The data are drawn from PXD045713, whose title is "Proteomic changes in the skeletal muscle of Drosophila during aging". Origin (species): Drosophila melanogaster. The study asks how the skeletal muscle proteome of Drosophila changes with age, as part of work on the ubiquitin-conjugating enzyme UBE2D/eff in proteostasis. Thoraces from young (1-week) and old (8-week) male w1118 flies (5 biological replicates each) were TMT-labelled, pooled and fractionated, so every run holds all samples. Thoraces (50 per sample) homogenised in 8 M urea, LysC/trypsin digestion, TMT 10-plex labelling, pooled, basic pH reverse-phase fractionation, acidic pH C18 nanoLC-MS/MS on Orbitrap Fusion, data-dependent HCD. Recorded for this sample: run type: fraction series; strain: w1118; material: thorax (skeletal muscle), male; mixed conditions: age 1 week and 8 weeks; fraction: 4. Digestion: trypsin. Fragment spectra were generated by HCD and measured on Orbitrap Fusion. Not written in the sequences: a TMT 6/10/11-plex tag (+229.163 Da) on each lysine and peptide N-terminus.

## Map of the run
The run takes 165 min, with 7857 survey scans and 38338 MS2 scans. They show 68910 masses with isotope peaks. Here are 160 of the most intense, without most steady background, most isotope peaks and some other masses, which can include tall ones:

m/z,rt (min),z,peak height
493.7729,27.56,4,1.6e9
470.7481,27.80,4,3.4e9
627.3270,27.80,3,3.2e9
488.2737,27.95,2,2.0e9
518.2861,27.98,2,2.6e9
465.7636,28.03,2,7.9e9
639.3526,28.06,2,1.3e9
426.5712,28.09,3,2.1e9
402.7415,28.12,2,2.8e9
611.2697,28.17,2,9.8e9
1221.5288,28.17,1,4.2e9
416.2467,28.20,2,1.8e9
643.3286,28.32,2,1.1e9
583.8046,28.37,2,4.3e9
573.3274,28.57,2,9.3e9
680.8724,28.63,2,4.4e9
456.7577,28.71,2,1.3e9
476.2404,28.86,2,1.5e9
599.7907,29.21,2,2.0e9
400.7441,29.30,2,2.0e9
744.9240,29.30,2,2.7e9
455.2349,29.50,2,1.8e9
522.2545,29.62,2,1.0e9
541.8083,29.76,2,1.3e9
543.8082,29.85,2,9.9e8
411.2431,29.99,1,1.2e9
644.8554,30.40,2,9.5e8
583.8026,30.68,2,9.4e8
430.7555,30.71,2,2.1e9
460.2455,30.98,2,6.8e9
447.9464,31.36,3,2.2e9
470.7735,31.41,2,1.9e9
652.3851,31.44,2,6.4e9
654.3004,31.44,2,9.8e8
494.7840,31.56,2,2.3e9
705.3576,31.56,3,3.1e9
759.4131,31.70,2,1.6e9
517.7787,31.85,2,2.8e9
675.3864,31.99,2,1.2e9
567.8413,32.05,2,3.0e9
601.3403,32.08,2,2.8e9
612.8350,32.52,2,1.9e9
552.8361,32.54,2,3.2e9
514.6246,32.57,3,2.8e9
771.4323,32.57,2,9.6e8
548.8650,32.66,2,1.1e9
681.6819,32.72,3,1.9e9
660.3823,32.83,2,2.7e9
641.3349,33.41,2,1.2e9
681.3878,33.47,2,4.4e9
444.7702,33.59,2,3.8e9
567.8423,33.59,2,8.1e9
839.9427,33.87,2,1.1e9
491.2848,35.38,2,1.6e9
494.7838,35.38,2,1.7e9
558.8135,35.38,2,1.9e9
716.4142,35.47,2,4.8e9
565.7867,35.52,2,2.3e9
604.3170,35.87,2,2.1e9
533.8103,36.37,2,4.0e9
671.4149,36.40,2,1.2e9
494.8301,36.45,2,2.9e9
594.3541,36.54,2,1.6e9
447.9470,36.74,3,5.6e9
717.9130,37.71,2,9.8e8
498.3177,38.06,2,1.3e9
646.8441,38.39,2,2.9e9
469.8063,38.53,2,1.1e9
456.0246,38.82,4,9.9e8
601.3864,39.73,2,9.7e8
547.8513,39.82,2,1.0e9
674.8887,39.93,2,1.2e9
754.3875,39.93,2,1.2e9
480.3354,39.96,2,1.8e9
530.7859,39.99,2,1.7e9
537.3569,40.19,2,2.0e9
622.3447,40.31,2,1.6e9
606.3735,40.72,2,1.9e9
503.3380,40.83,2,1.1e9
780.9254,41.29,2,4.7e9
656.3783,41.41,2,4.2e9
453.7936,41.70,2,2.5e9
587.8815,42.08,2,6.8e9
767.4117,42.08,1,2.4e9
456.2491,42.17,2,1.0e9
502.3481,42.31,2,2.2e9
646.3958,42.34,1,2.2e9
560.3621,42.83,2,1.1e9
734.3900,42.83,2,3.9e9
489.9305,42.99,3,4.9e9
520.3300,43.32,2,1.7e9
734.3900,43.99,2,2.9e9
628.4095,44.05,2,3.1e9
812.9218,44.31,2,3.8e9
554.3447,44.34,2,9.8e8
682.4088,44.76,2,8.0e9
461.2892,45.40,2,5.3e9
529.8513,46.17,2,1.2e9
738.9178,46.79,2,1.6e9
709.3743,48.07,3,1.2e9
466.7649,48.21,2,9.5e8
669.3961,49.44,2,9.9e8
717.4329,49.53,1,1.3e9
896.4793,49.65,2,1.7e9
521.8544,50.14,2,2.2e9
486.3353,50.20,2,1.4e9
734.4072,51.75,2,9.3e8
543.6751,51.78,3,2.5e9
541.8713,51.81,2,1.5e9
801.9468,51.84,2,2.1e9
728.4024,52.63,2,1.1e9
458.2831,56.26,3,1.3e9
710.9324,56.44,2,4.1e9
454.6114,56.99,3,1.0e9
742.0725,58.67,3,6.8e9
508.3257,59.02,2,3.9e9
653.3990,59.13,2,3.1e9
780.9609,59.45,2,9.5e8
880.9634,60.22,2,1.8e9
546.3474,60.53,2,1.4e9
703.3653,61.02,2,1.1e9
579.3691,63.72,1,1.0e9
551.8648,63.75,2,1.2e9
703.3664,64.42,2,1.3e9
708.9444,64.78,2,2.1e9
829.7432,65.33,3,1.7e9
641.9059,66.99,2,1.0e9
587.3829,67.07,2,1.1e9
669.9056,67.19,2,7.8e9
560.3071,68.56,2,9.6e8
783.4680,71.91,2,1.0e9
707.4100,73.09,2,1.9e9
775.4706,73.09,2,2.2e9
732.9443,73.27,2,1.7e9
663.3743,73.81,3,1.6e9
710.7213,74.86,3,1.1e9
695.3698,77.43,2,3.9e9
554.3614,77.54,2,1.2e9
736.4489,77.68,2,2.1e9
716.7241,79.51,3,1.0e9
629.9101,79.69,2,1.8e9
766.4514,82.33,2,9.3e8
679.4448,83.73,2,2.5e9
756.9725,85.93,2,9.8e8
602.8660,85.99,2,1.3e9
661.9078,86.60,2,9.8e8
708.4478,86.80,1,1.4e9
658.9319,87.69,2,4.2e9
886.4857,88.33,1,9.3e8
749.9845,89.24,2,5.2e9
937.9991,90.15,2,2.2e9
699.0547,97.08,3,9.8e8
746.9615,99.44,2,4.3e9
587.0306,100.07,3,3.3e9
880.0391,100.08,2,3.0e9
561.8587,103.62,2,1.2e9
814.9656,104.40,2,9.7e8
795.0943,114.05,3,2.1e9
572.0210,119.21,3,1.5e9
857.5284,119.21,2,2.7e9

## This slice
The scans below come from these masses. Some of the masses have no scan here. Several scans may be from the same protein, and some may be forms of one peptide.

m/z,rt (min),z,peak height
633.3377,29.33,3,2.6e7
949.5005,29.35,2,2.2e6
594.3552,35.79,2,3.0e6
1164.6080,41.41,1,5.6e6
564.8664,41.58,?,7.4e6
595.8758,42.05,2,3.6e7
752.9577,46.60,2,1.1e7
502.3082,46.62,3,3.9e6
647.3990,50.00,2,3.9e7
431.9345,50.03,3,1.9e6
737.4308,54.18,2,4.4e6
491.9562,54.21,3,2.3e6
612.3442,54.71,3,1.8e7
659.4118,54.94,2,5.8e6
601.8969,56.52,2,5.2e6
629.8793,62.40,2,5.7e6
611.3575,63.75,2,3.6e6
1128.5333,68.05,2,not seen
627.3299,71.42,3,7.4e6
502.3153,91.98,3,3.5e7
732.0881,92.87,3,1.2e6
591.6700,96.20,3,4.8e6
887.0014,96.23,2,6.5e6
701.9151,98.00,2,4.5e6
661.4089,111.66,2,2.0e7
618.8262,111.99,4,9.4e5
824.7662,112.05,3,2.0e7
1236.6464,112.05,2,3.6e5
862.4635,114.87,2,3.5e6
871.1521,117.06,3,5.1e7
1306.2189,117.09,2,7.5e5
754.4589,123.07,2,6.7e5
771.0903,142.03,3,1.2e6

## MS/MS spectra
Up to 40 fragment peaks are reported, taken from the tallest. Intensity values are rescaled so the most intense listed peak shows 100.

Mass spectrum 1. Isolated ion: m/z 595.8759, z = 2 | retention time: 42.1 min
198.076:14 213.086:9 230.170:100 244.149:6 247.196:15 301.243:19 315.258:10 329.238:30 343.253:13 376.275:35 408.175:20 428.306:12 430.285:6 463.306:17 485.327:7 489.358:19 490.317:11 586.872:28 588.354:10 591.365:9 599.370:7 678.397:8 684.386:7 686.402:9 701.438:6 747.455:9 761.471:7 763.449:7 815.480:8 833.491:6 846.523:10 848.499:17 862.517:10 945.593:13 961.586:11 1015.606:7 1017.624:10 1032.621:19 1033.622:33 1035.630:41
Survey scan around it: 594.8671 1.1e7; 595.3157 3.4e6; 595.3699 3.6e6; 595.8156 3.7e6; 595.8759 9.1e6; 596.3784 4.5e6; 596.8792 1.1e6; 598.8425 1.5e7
Peak identities:
cleaved tag: 230.170
y1+: 376.275
precursor-H2O++: 586.872
y6+: 848.499
b1+: 343.253
y2+: 490.317
a1+: 315.258
b4+: 588.354
b6+: 815.480
y5+: 761.471
b5+: 701.438
b2+: 430.285
Call: LSGTINK, 0.98
From: ORF (ORF, Q8I7Q1)

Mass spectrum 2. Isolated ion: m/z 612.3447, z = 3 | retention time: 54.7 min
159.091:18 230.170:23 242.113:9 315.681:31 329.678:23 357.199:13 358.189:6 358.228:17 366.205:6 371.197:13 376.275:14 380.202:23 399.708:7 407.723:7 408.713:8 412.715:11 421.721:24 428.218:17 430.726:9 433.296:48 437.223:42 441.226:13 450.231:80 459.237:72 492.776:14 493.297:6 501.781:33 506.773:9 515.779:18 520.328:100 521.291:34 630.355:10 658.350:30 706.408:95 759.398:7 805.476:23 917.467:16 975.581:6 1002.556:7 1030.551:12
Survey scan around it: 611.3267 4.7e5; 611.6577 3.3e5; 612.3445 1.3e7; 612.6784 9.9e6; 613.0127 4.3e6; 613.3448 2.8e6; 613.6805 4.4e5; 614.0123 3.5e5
Peak identities:
y3+: 520.328
y4+: 706.408
b6-H2O++: 450.231
b6++: 459.237
y2+: 433.296
b2+: 521.291
b3+: 658.350
b5-H2O++: 421.721
b4++: 380.202
b3++: 329.678
cleaved tag: 230.170
y5+: 805.476
imm W: 159.091
b7++: 515.779
b1+: 358.228
b6+: 917.467
y1+: 376.275
b4-H2O++: 371.197
b7+: 1030.551
a3+: 630.355
b5++: 430.726
b7-H2O++: 506.773
b4+: 759.398
a7+: 1002.556
a2+: 493.297
y7+: 975.581
Call: QYHTTGLVWSGK, 0.99
From: Adenylyl cyclase-associated protein (capt, Q9VPX6)

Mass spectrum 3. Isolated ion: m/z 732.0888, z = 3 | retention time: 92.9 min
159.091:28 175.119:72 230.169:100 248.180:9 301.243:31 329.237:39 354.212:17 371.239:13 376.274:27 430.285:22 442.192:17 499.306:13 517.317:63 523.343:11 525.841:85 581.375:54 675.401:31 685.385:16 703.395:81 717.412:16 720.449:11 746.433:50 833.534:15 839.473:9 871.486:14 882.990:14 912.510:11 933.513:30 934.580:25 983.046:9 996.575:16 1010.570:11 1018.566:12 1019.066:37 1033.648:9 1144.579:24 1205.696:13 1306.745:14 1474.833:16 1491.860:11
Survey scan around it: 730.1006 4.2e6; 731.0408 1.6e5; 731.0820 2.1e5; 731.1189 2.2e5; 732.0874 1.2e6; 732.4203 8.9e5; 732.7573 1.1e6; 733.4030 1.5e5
Peak identities:
cleaved tag: 230.169
y9++: 525.841
b4+: 703.395
y1+: 175.119
b3+: 517.317
y5+: 581.375
y14++: 746.433
b1+: 329.237
a4+: 675.401
a1+: 301.243
y17++: 933.513
imm W: 159.091
y8-NH3+: 934.580
b9+: 1144.579
b2+: 430.285
internal PATGD: 442.192
y3-NH3+: 354.212
b4-H2O+: 685.385
y14-NH3+: 1474.833
y7-NH3+: 833.534
b6+: 871.486
y16++: 882.990
y12-NH3+: 1306.745
b3-H2O+: 499.306
y11-NH3+: 1205.696
y3+: 371.239
y6-NH3+: 720.449
y14+: 1491.860
b17++: 1010.570
b15++: 912.510
y15++: 839.473
y9-NH3+: 1033.648
Call: VTSWPATGDVTLRPLPVR, 0.99
From: Tyrosine-protein phosphatase 10D (Ptp10D, P35992)

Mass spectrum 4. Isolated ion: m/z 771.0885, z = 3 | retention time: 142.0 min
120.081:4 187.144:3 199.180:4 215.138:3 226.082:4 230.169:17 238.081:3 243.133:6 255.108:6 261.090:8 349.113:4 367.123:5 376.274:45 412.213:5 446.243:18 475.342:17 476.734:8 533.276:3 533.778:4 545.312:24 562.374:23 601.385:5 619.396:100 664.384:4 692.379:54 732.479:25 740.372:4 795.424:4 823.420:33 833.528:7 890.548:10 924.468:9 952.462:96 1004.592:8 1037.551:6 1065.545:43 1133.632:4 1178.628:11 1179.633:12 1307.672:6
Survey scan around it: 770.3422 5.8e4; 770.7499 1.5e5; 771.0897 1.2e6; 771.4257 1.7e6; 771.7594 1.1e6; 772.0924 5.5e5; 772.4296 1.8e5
Peak identities:
y4+: 619.396
b6+: 952.462
b4+: 692.379
y1+: 376.274
b7+: 1065.545
b5+: 823.420
y5+: 732.479
b3+: 545.312
y3+: 562.374
b2+: 446.243
y2+: 475.342
cleaved tag: 230.169
b8+ iso1: 1179.633
b8+: 1178.628
y7+: 890.548
a6+: 924.468
y8+: 1004.592
internal ME: 261.090
y6+: 833.528
b9+: 1307.672
internal EL: 243.133
a7+: 1037.551
y4-H2O+: 601.385
imm F: 120.081
a4+: 664.384
y9+: 1133.632
a5+: 795.424
internal TI: 215.138
internal TI-CO: 187.144
Call: TDVFMELLENGTIGSVK, 0.99
From: Serrate RNA effector molecule homolog (Ars2, Q9V9K7)

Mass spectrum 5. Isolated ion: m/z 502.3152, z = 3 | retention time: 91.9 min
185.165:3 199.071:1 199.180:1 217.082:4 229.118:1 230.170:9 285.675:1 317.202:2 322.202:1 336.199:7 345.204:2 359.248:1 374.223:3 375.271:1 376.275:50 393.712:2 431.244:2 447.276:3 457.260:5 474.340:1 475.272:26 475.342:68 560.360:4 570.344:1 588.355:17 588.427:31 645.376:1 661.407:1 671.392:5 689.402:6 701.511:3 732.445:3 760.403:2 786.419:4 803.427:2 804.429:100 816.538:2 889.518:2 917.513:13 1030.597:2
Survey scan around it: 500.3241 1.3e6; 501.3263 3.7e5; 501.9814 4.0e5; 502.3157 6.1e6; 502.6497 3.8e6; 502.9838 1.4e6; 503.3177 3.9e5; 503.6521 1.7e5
Peak identities:
b5+: 804.429
y2+: 475.342
y1+: 376.275
y3+: 588.427
b6+: 917.513
cleaved tag: 230.170
b5-H2O+: 786.419
y4+: 701.511
a6+: 889.518
b7+: 1030.597
y1-NH3+: 359.248
Call: MLMAQIIVK, 0.70
From: HDC00511 (HDC00511, Q6IHW8), if the peptide is right

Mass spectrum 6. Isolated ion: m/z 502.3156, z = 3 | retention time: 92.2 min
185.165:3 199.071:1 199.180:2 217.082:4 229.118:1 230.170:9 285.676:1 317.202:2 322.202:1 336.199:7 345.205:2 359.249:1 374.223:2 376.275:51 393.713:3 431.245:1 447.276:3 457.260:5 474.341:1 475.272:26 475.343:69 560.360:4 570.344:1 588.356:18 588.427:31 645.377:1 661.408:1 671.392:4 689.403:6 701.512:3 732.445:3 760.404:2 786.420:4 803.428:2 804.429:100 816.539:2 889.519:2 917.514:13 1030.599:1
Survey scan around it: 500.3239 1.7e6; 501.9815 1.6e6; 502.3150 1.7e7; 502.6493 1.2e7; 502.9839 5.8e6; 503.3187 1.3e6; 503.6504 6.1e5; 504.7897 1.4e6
Peak identities:
b5+: 804.429
y2+: 475.343
y1+: 376.275
y3+: 588.427
b6+: 917.514
cleaved tag: 230.170
b5-H2O+: 786.420
y4+: 701.512
a6+: 889.519
b7+: 1030.599
y1-NH3+: 359.249
Call: MLMAQIIVK, 0.75
From: HDC00511 (HDC00511, Q6IHW8), if the peptide is right

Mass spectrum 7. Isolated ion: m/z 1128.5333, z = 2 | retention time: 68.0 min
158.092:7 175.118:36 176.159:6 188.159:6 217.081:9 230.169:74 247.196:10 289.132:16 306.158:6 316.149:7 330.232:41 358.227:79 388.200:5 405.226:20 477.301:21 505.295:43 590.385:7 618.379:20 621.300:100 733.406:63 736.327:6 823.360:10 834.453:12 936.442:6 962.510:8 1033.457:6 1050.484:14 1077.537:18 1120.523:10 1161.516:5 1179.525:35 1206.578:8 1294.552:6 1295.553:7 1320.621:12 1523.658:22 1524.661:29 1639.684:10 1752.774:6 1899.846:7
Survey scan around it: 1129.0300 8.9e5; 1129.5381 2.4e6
Peak identities:
y5+: 621.300
b1+: 358.227
cleaved tag: 230.169
b4+: 733.406
b2+: 505.295
a1+: 330.232
y1+: 175.118
y10+: 1179.525
y13+ iso1: 1524.661
y13+: 1523.658
a2+: 477.301
b3+: 618.379
y3+: 405.226
b7+: 1077.537
y2-NH3+: 289.132
y9+: 1050.484
b9+: 1320.621
b5+: 834.453
y7+: 823.360
internal DT: 217.081
b6+: 962.510
b8+: 1206.578
a3+: 590.385
internal ISD: 316.149
y11+ iso1: 1295.553
y1-NH3+: 158.092
y6+: 736.327
y11+: 1294.552
y8+: 936.442
y9-NH3+: 1033.457
y2+: 306.158
y10-H2O+: 1161.516
y3-NH3+: 388.200
Call: QFLDTQDENISDSEVMR, 0.99
From: Serrate RNA effector molecule homolog (Ars2, Q9V9K7)

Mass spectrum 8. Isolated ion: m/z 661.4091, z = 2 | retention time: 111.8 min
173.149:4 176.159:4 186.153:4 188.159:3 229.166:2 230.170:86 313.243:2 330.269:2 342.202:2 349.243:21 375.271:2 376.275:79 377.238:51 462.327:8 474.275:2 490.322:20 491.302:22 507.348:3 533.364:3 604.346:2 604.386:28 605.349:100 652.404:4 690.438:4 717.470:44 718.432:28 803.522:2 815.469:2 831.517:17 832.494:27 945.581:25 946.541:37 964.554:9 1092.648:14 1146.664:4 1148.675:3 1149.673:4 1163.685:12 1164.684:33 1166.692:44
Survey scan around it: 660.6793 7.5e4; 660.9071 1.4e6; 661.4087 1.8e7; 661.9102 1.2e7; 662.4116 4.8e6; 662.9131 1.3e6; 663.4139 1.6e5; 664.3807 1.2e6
Peak identities:
b3+: 605.349
cleaved tag: 230.170
y1+: 376.275
b1+: 377.238
y4+: 717.470
b6+: 946.541
b4+: 718.432
y3+: 604.386
y5+: 832.494
y6+: 945.581
y2+: 491.302
a1+: 349.243
b2+: 490.322
b5+: 831.517
a2+: 462.327
a4+: 690.438
precursor-H2O++: 652.404
a5+: 803.522
internal IDL: 342.202
y2-NH3+: 474.275
y5-NH3+: 815.469
Call: FIDLLDK, 0.70

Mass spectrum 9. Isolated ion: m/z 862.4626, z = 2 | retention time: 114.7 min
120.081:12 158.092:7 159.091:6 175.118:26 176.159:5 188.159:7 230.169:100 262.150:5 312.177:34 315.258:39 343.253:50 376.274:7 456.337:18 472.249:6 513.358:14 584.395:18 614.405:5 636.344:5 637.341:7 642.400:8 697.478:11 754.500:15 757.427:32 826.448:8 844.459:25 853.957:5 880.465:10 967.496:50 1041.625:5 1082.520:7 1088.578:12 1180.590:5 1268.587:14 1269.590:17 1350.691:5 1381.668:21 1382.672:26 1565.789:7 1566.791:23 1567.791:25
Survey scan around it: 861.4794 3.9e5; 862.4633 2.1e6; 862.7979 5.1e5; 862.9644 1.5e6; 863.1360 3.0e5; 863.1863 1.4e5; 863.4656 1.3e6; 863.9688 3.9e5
Peak identities:
cleaved tag: 230.169
y8+: 967.496
b1+: 343.253
a1+: 315.258
b5+: 757.427
y12+ iso1: 1382.672
y1+: 175.118
b6+: 844.459
y12+: 1381.668
b2+: 456.337
y11+ iso1: 1269.590
y11+: 1268.587
b3+: 513.358
imm F: 120.081
b8+: 1088.578
y7+: 880.465
b4+: 642.400
b6-H2O+: 826.448
y9+: 1082.520
y1-NH3+: 158.092
y4-NH3+: 472.249
y2+: 262.150
y5+: 636.344
a4+: 614.405
Call: ILGEDSPFFNLSR, 0.99
From: AT22312p (ENGase, Q8T8V2)

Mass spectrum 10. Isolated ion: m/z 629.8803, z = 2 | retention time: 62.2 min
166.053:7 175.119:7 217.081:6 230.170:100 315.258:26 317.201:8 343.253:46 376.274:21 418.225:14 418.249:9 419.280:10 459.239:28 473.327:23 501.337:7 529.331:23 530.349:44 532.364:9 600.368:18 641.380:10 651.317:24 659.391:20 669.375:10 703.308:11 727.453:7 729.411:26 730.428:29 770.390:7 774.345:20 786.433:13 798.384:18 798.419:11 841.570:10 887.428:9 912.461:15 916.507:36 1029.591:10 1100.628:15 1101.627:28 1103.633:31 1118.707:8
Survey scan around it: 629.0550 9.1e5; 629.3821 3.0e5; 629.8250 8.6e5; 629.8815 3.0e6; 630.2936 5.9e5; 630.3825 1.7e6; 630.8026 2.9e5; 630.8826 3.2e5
Peak identities:
cleaved tag: 230.170
b1+: 343.253
y3+: 530.349
y6+: 916.507
y5+: 730.428
a1+: 315.258
b4+: 729.411
y2+: 473.327
b2+: 529.331
y1+: 376.274
y4+: 659.391
b3+: 600.368
b5+: 786.433
y4-H2O+: 641.380
a2+: 501.337
Call: LWAEGPK, 0.99
From: Serrate RNA effector molecule homolog (Ars2, Q9V9K7)

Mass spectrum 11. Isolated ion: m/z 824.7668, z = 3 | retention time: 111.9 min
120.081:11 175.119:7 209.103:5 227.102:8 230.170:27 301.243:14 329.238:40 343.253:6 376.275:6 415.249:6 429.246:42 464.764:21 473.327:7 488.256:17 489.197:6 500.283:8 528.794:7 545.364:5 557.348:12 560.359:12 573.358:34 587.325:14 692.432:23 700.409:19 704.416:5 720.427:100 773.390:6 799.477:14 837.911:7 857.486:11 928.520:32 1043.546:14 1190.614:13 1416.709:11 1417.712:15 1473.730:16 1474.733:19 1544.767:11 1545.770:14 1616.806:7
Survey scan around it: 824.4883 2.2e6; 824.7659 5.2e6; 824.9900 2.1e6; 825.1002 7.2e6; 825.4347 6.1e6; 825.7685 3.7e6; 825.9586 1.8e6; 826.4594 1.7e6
Peak identities:
b4+: 720.427
b5++: 429.246
b1+: 329.238
b3+: 573.358
b6+: 928.520
cleaved tag: 230.170
a4+: 692.432
b6++: 464.764
y7+: 700.409
y14+ iso1: 1474.733
y5+: 488.256
y14+: 1473.730
y13+ iso1: 1417.712
b12+ iso1: 1545.770
y10+: 1043.546
y6+: 587.325
y8+: 799.477
a1+: 301.243
y11+: 1190.614
b12+: 1544.767
y13+: 1416.709
b5+: 857.486
imm F: 120.081
internal PE: 227.102
b7++: 500.283
b8++: 528.794
y1+: 175.119
internal PEFD: 489.197
a3+: 545.364
internal HA: 209.103
Call: VPFFHAAGPEFDEVLVGQGAR, 0.99
From: ATP-dependent zinc metalloprotease YME1L (YME1L, F3YDF1)

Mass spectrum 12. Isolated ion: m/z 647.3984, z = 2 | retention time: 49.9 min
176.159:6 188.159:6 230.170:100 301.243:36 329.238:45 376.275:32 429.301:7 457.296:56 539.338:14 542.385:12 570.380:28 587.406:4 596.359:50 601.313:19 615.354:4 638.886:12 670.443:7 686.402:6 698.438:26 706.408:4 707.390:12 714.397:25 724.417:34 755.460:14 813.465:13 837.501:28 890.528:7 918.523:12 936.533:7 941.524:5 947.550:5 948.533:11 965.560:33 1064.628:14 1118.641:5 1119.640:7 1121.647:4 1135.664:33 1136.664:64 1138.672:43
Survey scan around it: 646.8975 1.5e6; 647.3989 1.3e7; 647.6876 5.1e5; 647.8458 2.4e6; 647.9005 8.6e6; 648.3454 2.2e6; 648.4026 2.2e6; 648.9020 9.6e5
Peak identities:
cleaved tag: 230.170
b2+: 457.296
y3+: 596.359
b1+: 329.238
a1+: 301.243
y4+: 724.417
y6+: 965.560
y1+: 376.275
y5+: 837.501
b3+: 570.380
b4+: 698.438
y2+: 539.338
b5+: 755.460
y4-NH3+: 707.390
b6+: 918.523
a3+: 542.385
precursor-NH3++: 638.886
y6-NH3+: 948.533
a6+: 890.528
a4+: 670.443
a2+: 429.301
y4-H2O+: 706.408
Call: VQLQGYK, 0.99
From: IP21814p (CG11841-RA, B3DNL2)

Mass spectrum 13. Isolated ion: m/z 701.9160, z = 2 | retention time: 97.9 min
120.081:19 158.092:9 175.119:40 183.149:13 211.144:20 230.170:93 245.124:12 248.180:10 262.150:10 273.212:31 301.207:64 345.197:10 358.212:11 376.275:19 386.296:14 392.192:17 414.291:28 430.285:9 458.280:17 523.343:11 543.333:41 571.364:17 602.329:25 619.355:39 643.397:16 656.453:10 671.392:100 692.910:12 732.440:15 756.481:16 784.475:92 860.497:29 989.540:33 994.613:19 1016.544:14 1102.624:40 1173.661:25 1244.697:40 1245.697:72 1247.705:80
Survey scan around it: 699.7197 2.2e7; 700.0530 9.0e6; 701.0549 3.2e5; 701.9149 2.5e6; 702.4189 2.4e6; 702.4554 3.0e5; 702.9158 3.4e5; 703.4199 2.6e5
Peak identities:
b4+: 671.392
cleaved tag: 230.170
b5+: 784.475
b1+: 301.207
b3+: 543.333
y9+: 1102.624
y1+: 175.119
y5+: 619.355
y8+: 989.540
a1+: 273.212
y7+: 860.497
b2+: 414.291
y5-NH3+: 602.329
internal LP: 211.144
imm F: 120.081
b7+: 994.613
y3-NH3+: 392.192
a5+: 756.481
a4+: 643.397
y6+: 732.440
a2+: 386.296
internal LP-CO: 183.149
precursor-H2O++: 692.910
y2-NH3+: 245.124
y6-NH3++: 358.212
y2+: 262.150
y1-NH3+: 158.092
Call: AIEQLPLFSR, 0.99
From: Peroxisomal ATPase PEX6 (Pex6, A1Z8D1)

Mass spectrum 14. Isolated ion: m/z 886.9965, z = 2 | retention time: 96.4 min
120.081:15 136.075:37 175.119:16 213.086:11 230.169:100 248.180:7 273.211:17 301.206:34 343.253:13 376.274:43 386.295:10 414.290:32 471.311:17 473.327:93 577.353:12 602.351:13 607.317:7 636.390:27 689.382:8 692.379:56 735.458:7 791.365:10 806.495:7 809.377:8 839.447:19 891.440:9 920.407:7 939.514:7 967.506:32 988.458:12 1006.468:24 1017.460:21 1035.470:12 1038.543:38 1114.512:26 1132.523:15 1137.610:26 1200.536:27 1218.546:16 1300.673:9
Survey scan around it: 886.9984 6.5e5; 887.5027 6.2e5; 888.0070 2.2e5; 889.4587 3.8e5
Peak identities:
cleaved tag: 230.169
y2+: 473.327
b4+: 692.379
y1+: 376.274
b7+: 1038.543
imm Y: 136.075
b1+: 301.206
b2+: 414.290
b6+: 967.506
y3+: 636.390
b8+: 1137.610
b5+: 839.447
a1+: 273.211
imm F: 120.081
b3+: 577.353
a2+: 386.295
b9+: 1300.673
y5+: 806.495
a6+: 939.514
y4+: 735.458
Call: ALYDFQAVYPK, 0.90
From: LD35927p (Dmel\CG2258, Q9W3K6)

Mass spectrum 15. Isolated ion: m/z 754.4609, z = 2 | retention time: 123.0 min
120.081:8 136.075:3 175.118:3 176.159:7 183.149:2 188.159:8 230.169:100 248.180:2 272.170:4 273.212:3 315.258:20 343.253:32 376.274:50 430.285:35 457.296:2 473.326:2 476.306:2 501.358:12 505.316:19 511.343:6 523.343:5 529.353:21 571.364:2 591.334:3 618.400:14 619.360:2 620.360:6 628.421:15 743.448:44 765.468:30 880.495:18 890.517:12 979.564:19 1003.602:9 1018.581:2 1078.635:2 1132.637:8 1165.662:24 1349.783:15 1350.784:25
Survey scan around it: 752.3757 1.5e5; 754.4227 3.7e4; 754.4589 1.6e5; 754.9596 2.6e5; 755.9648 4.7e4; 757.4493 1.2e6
Peak identities:
cleaved tag: 230.169
y1+: 376.274
b5+: 743.448
b2+: 430.285
b1+: 343.253
y4+: 765.468
y8+: 1165.662
b3+: 529.353
a1+: 315.258
y2+: 505.316
y6+: 979.564
y5+: 880.495
b4+: 628.421
y3+: 618.400
a3+: 501.358
b6+: 890.517
b7+: 1003.602
b8+: 1132.637
imm F: 120.081
b3-H2O+: 511.343
y7+: 1078.635
Call: ISVVDFLEK, 0.99
From: Nibrin (nbs, Q9VT40)

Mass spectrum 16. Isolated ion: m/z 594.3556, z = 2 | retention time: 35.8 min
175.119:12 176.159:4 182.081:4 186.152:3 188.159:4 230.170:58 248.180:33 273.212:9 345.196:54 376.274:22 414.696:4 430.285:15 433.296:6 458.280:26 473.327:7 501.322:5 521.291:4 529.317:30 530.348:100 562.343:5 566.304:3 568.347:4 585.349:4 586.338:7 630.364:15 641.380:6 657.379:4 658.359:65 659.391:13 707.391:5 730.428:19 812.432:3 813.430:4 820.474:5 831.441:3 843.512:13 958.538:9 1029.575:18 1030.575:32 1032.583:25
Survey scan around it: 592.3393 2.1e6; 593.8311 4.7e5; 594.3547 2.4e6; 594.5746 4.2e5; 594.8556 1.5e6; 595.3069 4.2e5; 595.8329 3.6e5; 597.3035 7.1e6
Peak identities:
y3+: 530.348
b4+: 658.359
cleaved tag: 230.170
b1+: 345.196
b3+: 529.317
b2+: 458.280
y1+: 376.274
y5+: 730.428
a2+: 430.285
a4+: 630.364
y4+: 659.391
y6+: 843.512
y2+: 433.296
y4-H2O+: 641.380
a3+: 501.322
precursor-H2O++: 585.349
b6+: 812.432
Call: DIAEPGK, 0.85 / DLAEPGK, 0.15
From: Tyrosine-protein phosphatase 10D (Ptp10D, P35992) (or a close relative)

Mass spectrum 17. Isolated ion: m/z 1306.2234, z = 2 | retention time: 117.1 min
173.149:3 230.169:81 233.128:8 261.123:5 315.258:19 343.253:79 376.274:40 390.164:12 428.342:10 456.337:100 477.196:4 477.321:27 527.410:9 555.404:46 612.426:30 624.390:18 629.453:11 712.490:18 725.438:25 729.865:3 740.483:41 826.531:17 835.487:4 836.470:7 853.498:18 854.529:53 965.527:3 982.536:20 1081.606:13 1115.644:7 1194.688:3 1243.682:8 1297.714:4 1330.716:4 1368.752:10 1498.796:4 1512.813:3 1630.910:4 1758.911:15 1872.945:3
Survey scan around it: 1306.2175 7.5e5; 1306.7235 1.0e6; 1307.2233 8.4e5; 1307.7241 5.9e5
Peak identities:
b2+: 456.337
cleaved tag: 230.169
b1+: 343.253
b6+: 854.529
b3+: 555.404
b5+: 740.483
y1+: 376.274
b4+: 612.426
y2+: 477.321
y4+: 725.438
y6+: 982.536
a1+: 315.258
y5+: 853.498
a5+: 712.490
y3+: 624.390
a6+: 826.531
y7+: 1081.606
internal PYE: 390.164
a2+: 428.342
y10+: 1368.752
a3+: 527.410
internal PY-CO: 233.128
b9+: 1243.682
y5-NH3+: 836.470
internal PY: 261.123
precursor-NH3++: 1297.714
b10+: 1330.716
y5-H2O+: 835.487
internal PYES: 477.196
b12-H2O+: 1512.813
y8+: 1194.688
Call: LLVGQNPYESSLVEQTFTK, 0.99
From: RE51958p (CG6045, Q86NS1)

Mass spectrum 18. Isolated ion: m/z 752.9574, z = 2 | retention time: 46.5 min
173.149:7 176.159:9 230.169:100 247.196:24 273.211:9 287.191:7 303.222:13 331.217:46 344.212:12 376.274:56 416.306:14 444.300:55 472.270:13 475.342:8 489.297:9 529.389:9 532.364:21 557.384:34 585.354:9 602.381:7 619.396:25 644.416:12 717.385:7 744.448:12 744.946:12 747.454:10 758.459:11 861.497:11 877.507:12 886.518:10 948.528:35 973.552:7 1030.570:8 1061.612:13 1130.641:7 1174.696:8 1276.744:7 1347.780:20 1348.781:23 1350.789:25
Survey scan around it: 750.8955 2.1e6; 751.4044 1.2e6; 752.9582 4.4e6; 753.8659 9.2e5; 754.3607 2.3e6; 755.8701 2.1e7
Peak identities:
cleaved tag: 230.169
y1+: 376.274
b2+: 444.300
b1+: 331.217
y7+: 948.528
b3+: 557.384
y4+: 619.396
y3+: 532.364
a2+: 416.306
y8+: 1061.612
a1+: 303.222
precursor-NH3++ iso1: 744.946
precursor-NH3++: 744.448
b4+: 644.416
b5+: 758.459
y6+: 861.497
b6+: 886.518
y5+: 747.454
a3+: 529.389
y2+: 475.342
y9+: 1174.696
b8+: 1030.570
b7+: 973.552
Call: TLISNQSGVK, 0.99
From: Host cell factor (Hcf, Q9V4C8)

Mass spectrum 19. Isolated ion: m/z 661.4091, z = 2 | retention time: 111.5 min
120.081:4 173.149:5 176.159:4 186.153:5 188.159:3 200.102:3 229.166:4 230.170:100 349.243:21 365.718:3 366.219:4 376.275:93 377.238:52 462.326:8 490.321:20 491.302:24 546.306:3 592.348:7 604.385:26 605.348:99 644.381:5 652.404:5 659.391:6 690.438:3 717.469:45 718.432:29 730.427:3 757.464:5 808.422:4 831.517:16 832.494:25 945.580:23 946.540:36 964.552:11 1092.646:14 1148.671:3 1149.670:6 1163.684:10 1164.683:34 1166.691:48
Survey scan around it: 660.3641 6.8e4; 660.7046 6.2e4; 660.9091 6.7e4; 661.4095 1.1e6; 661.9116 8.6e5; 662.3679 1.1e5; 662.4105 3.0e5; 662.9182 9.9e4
Peak identities:
cleaved tag: 230.170
b3+: 605.348
y1+: 376.275
b1+: 377.238
y4+: 717.469
b6+: 946.540
b4+: 718.432
y3+: 604.385
y5+: 832.494
y2+: 491.302
y6+: 945.580
a1+: 349.243
b2+: 490.321
b5+: 831.517
a2+: 462.326
precursor-H2O++: 652.404
imm F: 120.081
a4+: 690.438
Call: FIDLLDK, 0.65

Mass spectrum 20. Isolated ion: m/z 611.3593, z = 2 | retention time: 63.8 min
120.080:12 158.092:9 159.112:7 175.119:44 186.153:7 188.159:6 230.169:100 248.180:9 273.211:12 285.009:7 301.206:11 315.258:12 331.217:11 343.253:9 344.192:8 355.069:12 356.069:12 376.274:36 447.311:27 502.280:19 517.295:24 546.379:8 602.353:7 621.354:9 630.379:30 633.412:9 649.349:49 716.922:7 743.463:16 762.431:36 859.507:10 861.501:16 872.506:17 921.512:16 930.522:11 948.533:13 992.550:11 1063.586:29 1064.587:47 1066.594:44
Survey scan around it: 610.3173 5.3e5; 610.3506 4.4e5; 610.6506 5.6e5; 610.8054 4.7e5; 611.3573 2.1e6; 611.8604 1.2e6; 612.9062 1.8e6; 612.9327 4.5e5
Peak identities:
cleaved tag: 230.169
b4+: 649.349
y1+: 175.119
b5+: 762.431
b3+: 502.280
b6+: 861.501
y8+: 921.512
b7+: 948.533
a1+: 273.211
imm F: 120.080
b1+: 301.206
b7-H2O+: 930.522
a4+: 621.354
y1-NH3+: 158.092
y3-NH3+: 344.192
precursor-H2O++: 602.353
Call: ASNFLVSVR, 0.99
From: Solute carrier organic anion transporter family member (Oatp58Dc, Q9W269)

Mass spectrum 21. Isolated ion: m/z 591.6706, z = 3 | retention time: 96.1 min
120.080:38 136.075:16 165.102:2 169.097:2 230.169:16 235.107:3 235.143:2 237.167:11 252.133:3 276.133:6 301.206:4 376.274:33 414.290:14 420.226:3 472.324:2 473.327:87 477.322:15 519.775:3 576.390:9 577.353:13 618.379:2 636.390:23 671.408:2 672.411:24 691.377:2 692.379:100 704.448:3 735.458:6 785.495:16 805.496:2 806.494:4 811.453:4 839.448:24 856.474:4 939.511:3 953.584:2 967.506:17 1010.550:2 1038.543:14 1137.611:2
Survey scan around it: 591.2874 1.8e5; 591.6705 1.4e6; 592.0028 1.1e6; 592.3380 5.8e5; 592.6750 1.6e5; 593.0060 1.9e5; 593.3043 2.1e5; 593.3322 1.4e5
The same neutral mass as scan 14, in a different charge state and at about the same time. Recurring here: that scan's b6+, b7+, b8+, y1+, y2+, y3+, y4+ and y5+.
Peak identities:
b4+: 692.379
y2+: 473.327
imm F: 120.080
y1+: 376.274
b5+: 839.448
y3+: 636.390
b6+: 967.506
cleaved tag: 230.169
imm Y: 136.075
b7+: 1038.543
b2+: 414.290
b3+: 577.353
y2++: 237.167
internal FQ: 276.133
y4+: 735.458
b1+: 301.206
y5+: 806.494
a5+: 811.453
a6+: 939.511
y3-H2O+: 618.379
a7+: 1010.550
b8+: 1137.611
Call: ALYDFQAVYPK, 0.99
From: LD35927p (Dmel\CG2258, Q9W3K6)

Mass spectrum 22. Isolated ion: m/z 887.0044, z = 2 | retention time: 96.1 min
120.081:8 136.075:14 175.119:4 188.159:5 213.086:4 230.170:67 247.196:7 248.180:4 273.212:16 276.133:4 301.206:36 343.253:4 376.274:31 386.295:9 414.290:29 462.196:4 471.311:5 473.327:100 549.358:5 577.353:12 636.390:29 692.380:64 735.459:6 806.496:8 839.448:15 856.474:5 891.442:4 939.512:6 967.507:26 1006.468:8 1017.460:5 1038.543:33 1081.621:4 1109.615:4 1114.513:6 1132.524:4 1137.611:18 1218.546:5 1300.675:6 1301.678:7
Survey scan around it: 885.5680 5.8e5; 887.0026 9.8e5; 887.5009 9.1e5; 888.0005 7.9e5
The same neutral mass as scan 21, in a different charge state and at about the same time. Shared peaks include that scan's b6+, b7+, b8+, y1+, y2+, y3+, y4+ and y5+.
Peak identities:
y2+: 473.327
cleaved tag: 230.170
b4+: 692.380
b1+: 301.206
b7+: 1038.543
y1+: 376.274
y3+: 636.390
b2+: 414.290
b6+: 967.507
b8+: 1137.611
a1+: 273.212
b5+: 839.448
imm Y: 136.075
b3+: 577.353
a2+: 386.295
imm F: 120.081
y5+: 806.496
b9+ iso1: 1301.678
y4+: 735.459
a6+: 939.512
b9+: 1300.675
a3+: 549.358
internal DFQA: 462.196
internal FQ: 276.133
a8+: 1109.615
y7+: 1081.621
Call: ALYDFQAVYPK, 0.99
From: LD35927p (Dmel\CG2258, Q9W3K6)

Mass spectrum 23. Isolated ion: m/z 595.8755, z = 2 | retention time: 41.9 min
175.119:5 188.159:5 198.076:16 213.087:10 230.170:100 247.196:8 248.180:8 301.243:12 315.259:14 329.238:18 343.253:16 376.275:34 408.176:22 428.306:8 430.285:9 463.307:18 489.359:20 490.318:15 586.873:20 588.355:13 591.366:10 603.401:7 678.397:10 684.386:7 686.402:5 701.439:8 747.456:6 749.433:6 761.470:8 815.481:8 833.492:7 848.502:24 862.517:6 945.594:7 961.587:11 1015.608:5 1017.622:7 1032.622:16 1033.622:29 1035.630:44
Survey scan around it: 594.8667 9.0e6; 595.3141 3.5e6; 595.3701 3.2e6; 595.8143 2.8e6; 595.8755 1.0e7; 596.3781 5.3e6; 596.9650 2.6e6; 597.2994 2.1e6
Same precursor as scan 1 and at about the same time. Recurring here: scan 1's b2+, b4+, b5+, b6+, y1+, y2+, y5+ and y6+.
Peak identities:
cleaved tag: 230.170
y1+: 376.275
y6+: 848.502
precursor-H2O++: 586.873
b1+: 343.253
y2+: 490.318
a1+: 315.259
b4+: 588.355
b2+: 430.285
y5+: 761.470
b6+: 815.481
b5+: 701.439
y3+: 603.401
Call: LSGTINK, 0.98
From: ORF (ORF, Q8I7Q1)

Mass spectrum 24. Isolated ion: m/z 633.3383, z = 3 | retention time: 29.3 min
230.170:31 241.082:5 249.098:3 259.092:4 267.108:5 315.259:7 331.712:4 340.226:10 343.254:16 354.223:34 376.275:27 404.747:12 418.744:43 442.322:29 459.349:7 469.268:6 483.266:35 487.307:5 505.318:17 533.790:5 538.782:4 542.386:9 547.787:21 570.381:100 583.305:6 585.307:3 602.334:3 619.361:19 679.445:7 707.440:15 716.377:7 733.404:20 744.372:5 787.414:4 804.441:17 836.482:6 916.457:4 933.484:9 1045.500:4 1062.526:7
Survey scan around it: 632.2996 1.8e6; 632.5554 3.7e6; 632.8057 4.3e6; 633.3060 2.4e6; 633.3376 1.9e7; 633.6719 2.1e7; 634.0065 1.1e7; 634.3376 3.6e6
Peak identities:
b3+: 570.381
b5++: 418.744
b6++: 483.266
b4++: 354.223
cleaved tag: 230.170
b2+: 442.322
y1+: 376.275
b7++: 547.787
y4+: 733.404
y3+: 619.361
y5+: 804.441
y2+: 505.318
b1+: 343.254
b4+: 707.440
a3+: 542.386
y6+: 933.484
y7+: 1062.526
a4+: 679.445
a1+: 315.259
y4-NH3+: 716.377
b8++: 583.305
b5+: 836.482
y2-H2O+: 487.307
internal HE: 267.108
internal EE-H2O: 241.082
y5-NH3+: 787.414
b7-H2O++: 538.782
internal EE: 259.092
y7-NH3+: 1045.500
y6-NH3+: 916.457
internal HE-H2O: 249.098
y3-NH3+: 602.334
Call: IVQHEEEANNEK, 0.99
From: Solute carrier organic anion transporter family member (Oatp58Dc, Q9W269)

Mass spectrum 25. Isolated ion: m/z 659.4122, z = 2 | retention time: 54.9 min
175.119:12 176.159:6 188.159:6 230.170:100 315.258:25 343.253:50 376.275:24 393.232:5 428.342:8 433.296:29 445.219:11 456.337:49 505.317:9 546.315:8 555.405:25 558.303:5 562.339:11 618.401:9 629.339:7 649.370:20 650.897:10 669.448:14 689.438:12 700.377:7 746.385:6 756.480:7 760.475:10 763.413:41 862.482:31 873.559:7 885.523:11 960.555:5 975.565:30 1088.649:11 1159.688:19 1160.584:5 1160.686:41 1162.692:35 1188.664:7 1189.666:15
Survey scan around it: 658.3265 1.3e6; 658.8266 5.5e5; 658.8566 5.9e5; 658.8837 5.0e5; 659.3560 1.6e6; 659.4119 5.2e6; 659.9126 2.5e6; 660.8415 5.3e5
Peak identities:
cleaved tag: 230.170
b1+: 343.253
b2+: 456.337
y5+: 763.413
y6+: 862.482
y7+: 975.565
y2+: 433.296
b3+: 555.405
a1+: 315.258
y1+: 376.275
y4+: 649.370
b4+: 669.448
y3+: 562.339
b6+: 885.523
precursor-NH3++: 650.897
a2+: 428.342
b5+: 756.480
y5-NH3+: 746.385
Call: LLVNSEGK, 0.99
From: Solute carrier organic anion transporter family member (Oatp58Dc, Q9W269)

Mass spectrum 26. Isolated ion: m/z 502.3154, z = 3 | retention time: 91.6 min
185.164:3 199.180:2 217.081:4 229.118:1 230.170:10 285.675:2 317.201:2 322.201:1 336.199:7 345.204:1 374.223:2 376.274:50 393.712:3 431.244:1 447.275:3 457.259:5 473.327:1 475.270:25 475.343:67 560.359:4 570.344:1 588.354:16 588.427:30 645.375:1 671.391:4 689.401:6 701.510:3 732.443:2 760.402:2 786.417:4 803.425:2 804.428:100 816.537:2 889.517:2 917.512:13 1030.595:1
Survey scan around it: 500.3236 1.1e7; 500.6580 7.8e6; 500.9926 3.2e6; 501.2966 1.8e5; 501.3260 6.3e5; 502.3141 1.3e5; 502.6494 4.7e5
Peak identities:
b5+: 804.428
y2+: 475.343
y1+: 376.274
y3+: 588.427
b6+: 917.512
cleaved tag: 230.170
b5-H2O+: 786.417
y4+: 701.510
a6+: 889.517
b7+: 1030.595
Call: MLMAQIIVK, 0.70
From: HDC00511 (HDC00511, Q6IHW8), if the peptide is right

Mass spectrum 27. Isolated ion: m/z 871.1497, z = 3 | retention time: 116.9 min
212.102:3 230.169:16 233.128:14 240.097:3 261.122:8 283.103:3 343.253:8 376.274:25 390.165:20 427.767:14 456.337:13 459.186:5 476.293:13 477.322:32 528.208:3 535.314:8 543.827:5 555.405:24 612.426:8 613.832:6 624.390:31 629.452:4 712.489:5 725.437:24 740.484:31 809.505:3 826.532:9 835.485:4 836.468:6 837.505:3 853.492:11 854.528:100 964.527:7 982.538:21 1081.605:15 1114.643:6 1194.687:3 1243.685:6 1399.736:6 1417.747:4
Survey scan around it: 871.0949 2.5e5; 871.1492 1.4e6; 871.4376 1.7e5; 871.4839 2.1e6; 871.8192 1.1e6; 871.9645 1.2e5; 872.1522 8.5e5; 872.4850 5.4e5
The same neutral mass as scan 17, at another charge and at about the same time. Shared peaks include that scan's y1+, y2+, y3+, y4+, y5+, y6+, y7+ and y8+.
Peak identities:
b6+: 854.528
y2+: 477.322
y3+: 624.390
b5+: 740.484
y1+: 376.274
y4+: 725.437
b3+: 555.405
y6+: 982.538
internal PYE: 390.165
cleaved tag: 230.169
y7+: 1081.605
internal PY-CO: 233.128
b2+: 456.337
y5+: 853.492
a6+: 826.532
b4+: 612.426
internal PY: 261.122
b1+: 343.253
y6-H2O+: 964.527
b8+: 1114.643
b11-H2O+: 1399.736
b9+: 1243.685
y5-NH3+: 836.468
a5+: 712.489
b11+: 1417.747
y5-H2O+: 835.485
b6-NH3+: 837.505
internal NP: 212.102
y8+: 1194.687
Call: LLVGQNPYESSLVEQTFTK, 0.99
From: RE51958p (CG6045, Q86NS1)

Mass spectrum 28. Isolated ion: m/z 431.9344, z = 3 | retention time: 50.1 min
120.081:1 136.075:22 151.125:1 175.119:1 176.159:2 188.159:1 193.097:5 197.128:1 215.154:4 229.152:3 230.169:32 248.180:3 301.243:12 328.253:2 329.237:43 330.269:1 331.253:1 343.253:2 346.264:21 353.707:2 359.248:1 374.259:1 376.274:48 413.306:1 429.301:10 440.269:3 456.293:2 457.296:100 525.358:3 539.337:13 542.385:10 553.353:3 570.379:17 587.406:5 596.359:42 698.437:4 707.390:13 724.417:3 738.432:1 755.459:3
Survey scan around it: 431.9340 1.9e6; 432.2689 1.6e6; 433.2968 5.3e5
Same neutral mass as scan 12, in a different charge state and at about the same time. The peaks in common include that scan's b2+, b3+, b4+, b5+, y1+, y2+, y3+ and y4+.
Peak identities:
b2+: 457.296
y1+: 376.274
b1+: 329.237
y3+: 596.359
cleaved tag: 230.169
imm Y: 136.075
b3+: 570.379
y2+: 539.337
y4-NH3+: 707.390
a1+: 301.243
a2+: 429.301
a3+: 542.385
b4+: 698.437
b2-NH3+: 440.269
b3-NH3+: 553.353
y4+: 724.417
b5+: 755.459
b5-NH3+: 738.432
y1-NH3+: 359.248
Call: VQLQGYK, 0.99
From: IP21814p (CG11841-RA, B3DNL2)

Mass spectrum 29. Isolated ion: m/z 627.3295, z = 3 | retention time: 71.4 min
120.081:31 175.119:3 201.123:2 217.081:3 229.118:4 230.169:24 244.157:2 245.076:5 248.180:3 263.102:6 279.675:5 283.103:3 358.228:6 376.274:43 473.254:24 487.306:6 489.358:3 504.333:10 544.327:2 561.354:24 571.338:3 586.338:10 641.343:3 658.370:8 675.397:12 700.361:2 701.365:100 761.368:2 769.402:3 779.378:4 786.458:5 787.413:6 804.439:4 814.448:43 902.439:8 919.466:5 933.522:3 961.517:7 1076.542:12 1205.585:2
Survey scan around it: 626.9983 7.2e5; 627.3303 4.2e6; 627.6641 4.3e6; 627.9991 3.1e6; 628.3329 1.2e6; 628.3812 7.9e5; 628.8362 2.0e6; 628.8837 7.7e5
Peak identities:
b4+: 701.365
b5+: 814.448
y1+: 376.274
imm F: 120.081
b2+: 473.254
cleaved tag: 230.169
y3+: 561.354
y4+: 675.397
b7+: 1076.542
y2+: 504.333
b3+: 586.338
y4-NH3+: 658.370
y6-NH3+: 902.439
b6+: 961.517
internal FD: 263.102
y2-NH3+: 487.306
y5-NH3+: 787.413
b1+: 358.228
internal DE: 245.076
a5+: 786.458
y6+: 919.466
y5+: 804.439
internal DI: 229.118
internal DE-CO: 217.081
a6+: 933.522
y3-NH3+: 544.327
y2-NH3++: 244.157
b8+: 1205.585
internal DI-CO: 201.123
Call: QDIDLFDENGQK, 0.99
From: Probable cytochrome P450 9h1 (Cyp9h1, Q9V6H1)

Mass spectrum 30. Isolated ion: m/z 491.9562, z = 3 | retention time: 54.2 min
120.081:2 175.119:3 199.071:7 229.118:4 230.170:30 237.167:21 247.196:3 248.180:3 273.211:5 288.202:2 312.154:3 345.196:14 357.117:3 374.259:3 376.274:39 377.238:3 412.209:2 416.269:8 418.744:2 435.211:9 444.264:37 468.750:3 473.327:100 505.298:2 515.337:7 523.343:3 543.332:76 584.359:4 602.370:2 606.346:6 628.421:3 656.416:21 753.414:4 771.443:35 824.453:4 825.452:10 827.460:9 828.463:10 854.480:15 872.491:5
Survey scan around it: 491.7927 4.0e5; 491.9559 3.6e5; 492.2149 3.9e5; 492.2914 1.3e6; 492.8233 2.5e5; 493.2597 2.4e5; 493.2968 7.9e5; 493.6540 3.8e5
Peak identities:
y2+: 473.327
b3+: 543.332
y1+: 376.274
b2+: 444.264
b5+: 771.443
cleaved tag: 230.170
y2++: 237.167
b4+: 656.416
b6-H2O+: 854.480
b1+: 345.196
a2+: 416.269
a3+: 515.337
b6+: 872.491
y3-H2O+: 584.359
internal ID: 229.118
a4+: 628.421
y3+: 602.370
Call: DVVIDTEPK, 0.99
From: Protein FRG1 homolog (FRG1, Q9VWA8)

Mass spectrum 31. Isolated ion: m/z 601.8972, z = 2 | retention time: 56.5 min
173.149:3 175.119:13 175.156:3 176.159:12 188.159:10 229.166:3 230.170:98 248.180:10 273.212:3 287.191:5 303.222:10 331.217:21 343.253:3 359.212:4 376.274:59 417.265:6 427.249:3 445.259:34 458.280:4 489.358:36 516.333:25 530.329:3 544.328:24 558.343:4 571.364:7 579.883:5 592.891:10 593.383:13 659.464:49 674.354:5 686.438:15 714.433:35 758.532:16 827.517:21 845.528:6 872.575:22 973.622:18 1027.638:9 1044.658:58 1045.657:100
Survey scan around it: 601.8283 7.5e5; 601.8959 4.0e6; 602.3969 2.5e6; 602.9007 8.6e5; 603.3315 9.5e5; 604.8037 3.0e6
Peak identities:
cleaved tag: 230.170
y1+: 376.274
y4+: 659.464
y2+: 489.358
b5+: 714.433
b2+: 445.259
a3+: 516.333
b3+: 544.328
y6+: 872.575
b6+: 827.517
b1+: 331.217
y5+: 758.532
a5+: 686.438
precursor-NH3++: 593.383
a1+: 303.222
precursor-H2O++: 592.891
a2+: 417.265
b2-H2O+: 427.249
Call: TNVGILK, 0.95
From: Desmoglein-1 (DSG1, Q02413, Homo sapiens), a common contaminant

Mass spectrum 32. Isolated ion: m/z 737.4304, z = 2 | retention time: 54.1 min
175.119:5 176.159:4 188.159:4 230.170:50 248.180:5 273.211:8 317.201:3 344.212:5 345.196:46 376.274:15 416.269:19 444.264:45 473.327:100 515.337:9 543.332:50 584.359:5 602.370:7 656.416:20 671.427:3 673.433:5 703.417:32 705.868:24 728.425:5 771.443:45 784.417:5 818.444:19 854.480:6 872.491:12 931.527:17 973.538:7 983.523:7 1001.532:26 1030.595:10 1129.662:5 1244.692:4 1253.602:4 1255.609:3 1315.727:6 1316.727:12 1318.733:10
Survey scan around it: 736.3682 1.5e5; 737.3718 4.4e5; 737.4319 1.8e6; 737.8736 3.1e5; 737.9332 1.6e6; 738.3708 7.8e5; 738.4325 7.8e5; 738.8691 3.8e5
Same neutral mass as scan 30, at another charge and at about the same time. Shared peaks include scan 30's b2+, b3+, b4+, b5+, b6+, y1+, y2+ and y3+.
Peak identities:
y2+: 473.327
cleaved tag: 230.170
b3+: 543.332
b1+: 345.196
b5+: 771.443
b2+: 444.264
y4+: 703.417
b7+: 1001.532
b4+: 656.416
y5+: 818.444
a2+: 416.269
y6+: 931.527
y1+: 376.274
b6+: 872.491
y7+: 1030.595
a3+: 515.337
b7-H2O+: 983.523
a7+: 973.538
y3+: 602.370
b6-H2O+: 854.480
precursor-H2O++: 728.425
y3-H2O+: 584.359
y8+: 1129.662
a1+: 317.201
Call: DVVIDTEPK, 0.99
From: Protein FRG1 homolog (FRG1, Q9VWA8)

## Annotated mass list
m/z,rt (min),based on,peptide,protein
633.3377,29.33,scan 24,IVQHEEEANNEK,Oatp58Dc
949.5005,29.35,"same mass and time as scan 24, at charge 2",IVQHEEEANNEK,Oatp58Dc
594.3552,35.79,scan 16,DIAEPGK,Ptp10D (or a close relative)
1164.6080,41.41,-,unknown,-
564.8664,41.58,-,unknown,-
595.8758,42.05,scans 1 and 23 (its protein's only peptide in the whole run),LSGTINK,ORF (rests on one peptide)
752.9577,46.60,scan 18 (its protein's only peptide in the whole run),TLISNQSGVK,Hcf (rests on one peptide)
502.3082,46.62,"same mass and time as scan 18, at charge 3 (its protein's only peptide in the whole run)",TLISNQSGVK,Hcf (rests on one peptide)
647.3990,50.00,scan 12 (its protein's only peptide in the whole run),VQLQGYK,IP21814p (B3DNL2) (rests on one peptide)
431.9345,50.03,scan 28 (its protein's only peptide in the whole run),VQLQGYK,IP21814p (B3DNL2) (rests on one peptide)
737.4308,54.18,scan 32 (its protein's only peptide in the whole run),DVVIDTEPK,FRG1 (rests on one peptide)
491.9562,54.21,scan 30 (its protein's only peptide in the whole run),DVVIDTEPK,FRG1 (rests on one peptide)
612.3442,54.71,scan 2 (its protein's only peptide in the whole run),QYHTTGLVWSGK,capt (rests on one peptide)
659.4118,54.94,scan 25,LLVNSEGK,Oatp58Dc
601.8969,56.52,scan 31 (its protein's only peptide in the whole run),TNVGILK,"DSG1 of Homo sapiens, a contaminant (rests on one peptide)"
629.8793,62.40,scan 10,LWAEGPK,Ars2
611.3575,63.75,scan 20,ASNFLVSVR,Oatp58Dc
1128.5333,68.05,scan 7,QFLDTQDENISDSEVMR,Ars2
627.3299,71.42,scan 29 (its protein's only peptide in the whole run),QDIDLFDENGQK,Cyp9h1 (rests on one peptide)
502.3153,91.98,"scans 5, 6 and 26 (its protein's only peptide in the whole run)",MLMAQIIVK (uncertain),"HDC00511 (Q6IHW8), if the peptide is right (rests on one peptide)"
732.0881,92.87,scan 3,VTSWPATGDVTLRPLPVR,Ptp10D
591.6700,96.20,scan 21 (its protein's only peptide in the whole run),ALYDFQAVYPK,LD35927p (Q9W3K6) (rests on one peptide)
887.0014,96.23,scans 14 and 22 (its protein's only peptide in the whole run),ALYDFQAVYPK,LD35927p (Q9W3K6) (rests on one peptide)
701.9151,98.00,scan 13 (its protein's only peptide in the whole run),AIEQLPLFSR,Pex6 (rests on one peptide)
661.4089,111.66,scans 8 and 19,FIDLLDK (uncertain),-
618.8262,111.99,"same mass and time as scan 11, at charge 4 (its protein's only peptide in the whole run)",VPFFHAAGPEFDEVLVGQGAR,YME1L (rests on one peptide)
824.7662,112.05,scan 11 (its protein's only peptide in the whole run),VPFFHAAGPEFDEVLVGQGAR,YME1L (rests on one peptide)
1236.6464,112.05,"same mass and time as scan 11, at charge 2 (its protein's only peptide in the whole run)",VPFFHAAGPEFDEVLVGQGAR,YME1L (rests on one peptide)
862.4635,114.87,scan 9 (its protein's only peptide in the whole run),ILGEDSPFFNLSR,ENGase (rests on one peptide)
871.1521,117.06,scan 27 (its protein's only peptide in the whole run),LLVGQNPYESSLVEQTFTK,RE51958p (Q86NS1) (rests on one peptide)
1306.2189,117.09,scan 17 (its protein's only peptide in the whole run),LLVGQNPYESSLVEQTFTK,RE51958p (Q86NS1) (rests on one peptide)
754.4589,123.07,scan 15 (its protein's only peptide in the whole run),ISVVDFLEK,nbs (rests on one peptide)
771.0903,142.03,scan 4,TDVFMELLENGTIGSVK,Ars2

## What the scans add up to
- Scans 3 and 16: 2 peptides of Tyrosine-protein phosphatase 10D (Ptp10D, P35992). These scans cover residues 373-379 and 392-409 of its 1990 residues. 1 of the peptides could also come from a close relative.
- Scans 4, 7 and 10: 3 peptides of Serrate RNA effector molecule homolog (Ars2, Q9V9K7). These scans cover residues 160-176, 227-243 and 631-637 of its 943 residues.
- Scans 20, 24 and 25: 3 peptides of Solute carrier organic anion transporter family member (Oatp58Dc, Q9W269). These scans cover residues 573-580, 664-672 and 774-785 of its 789 residues.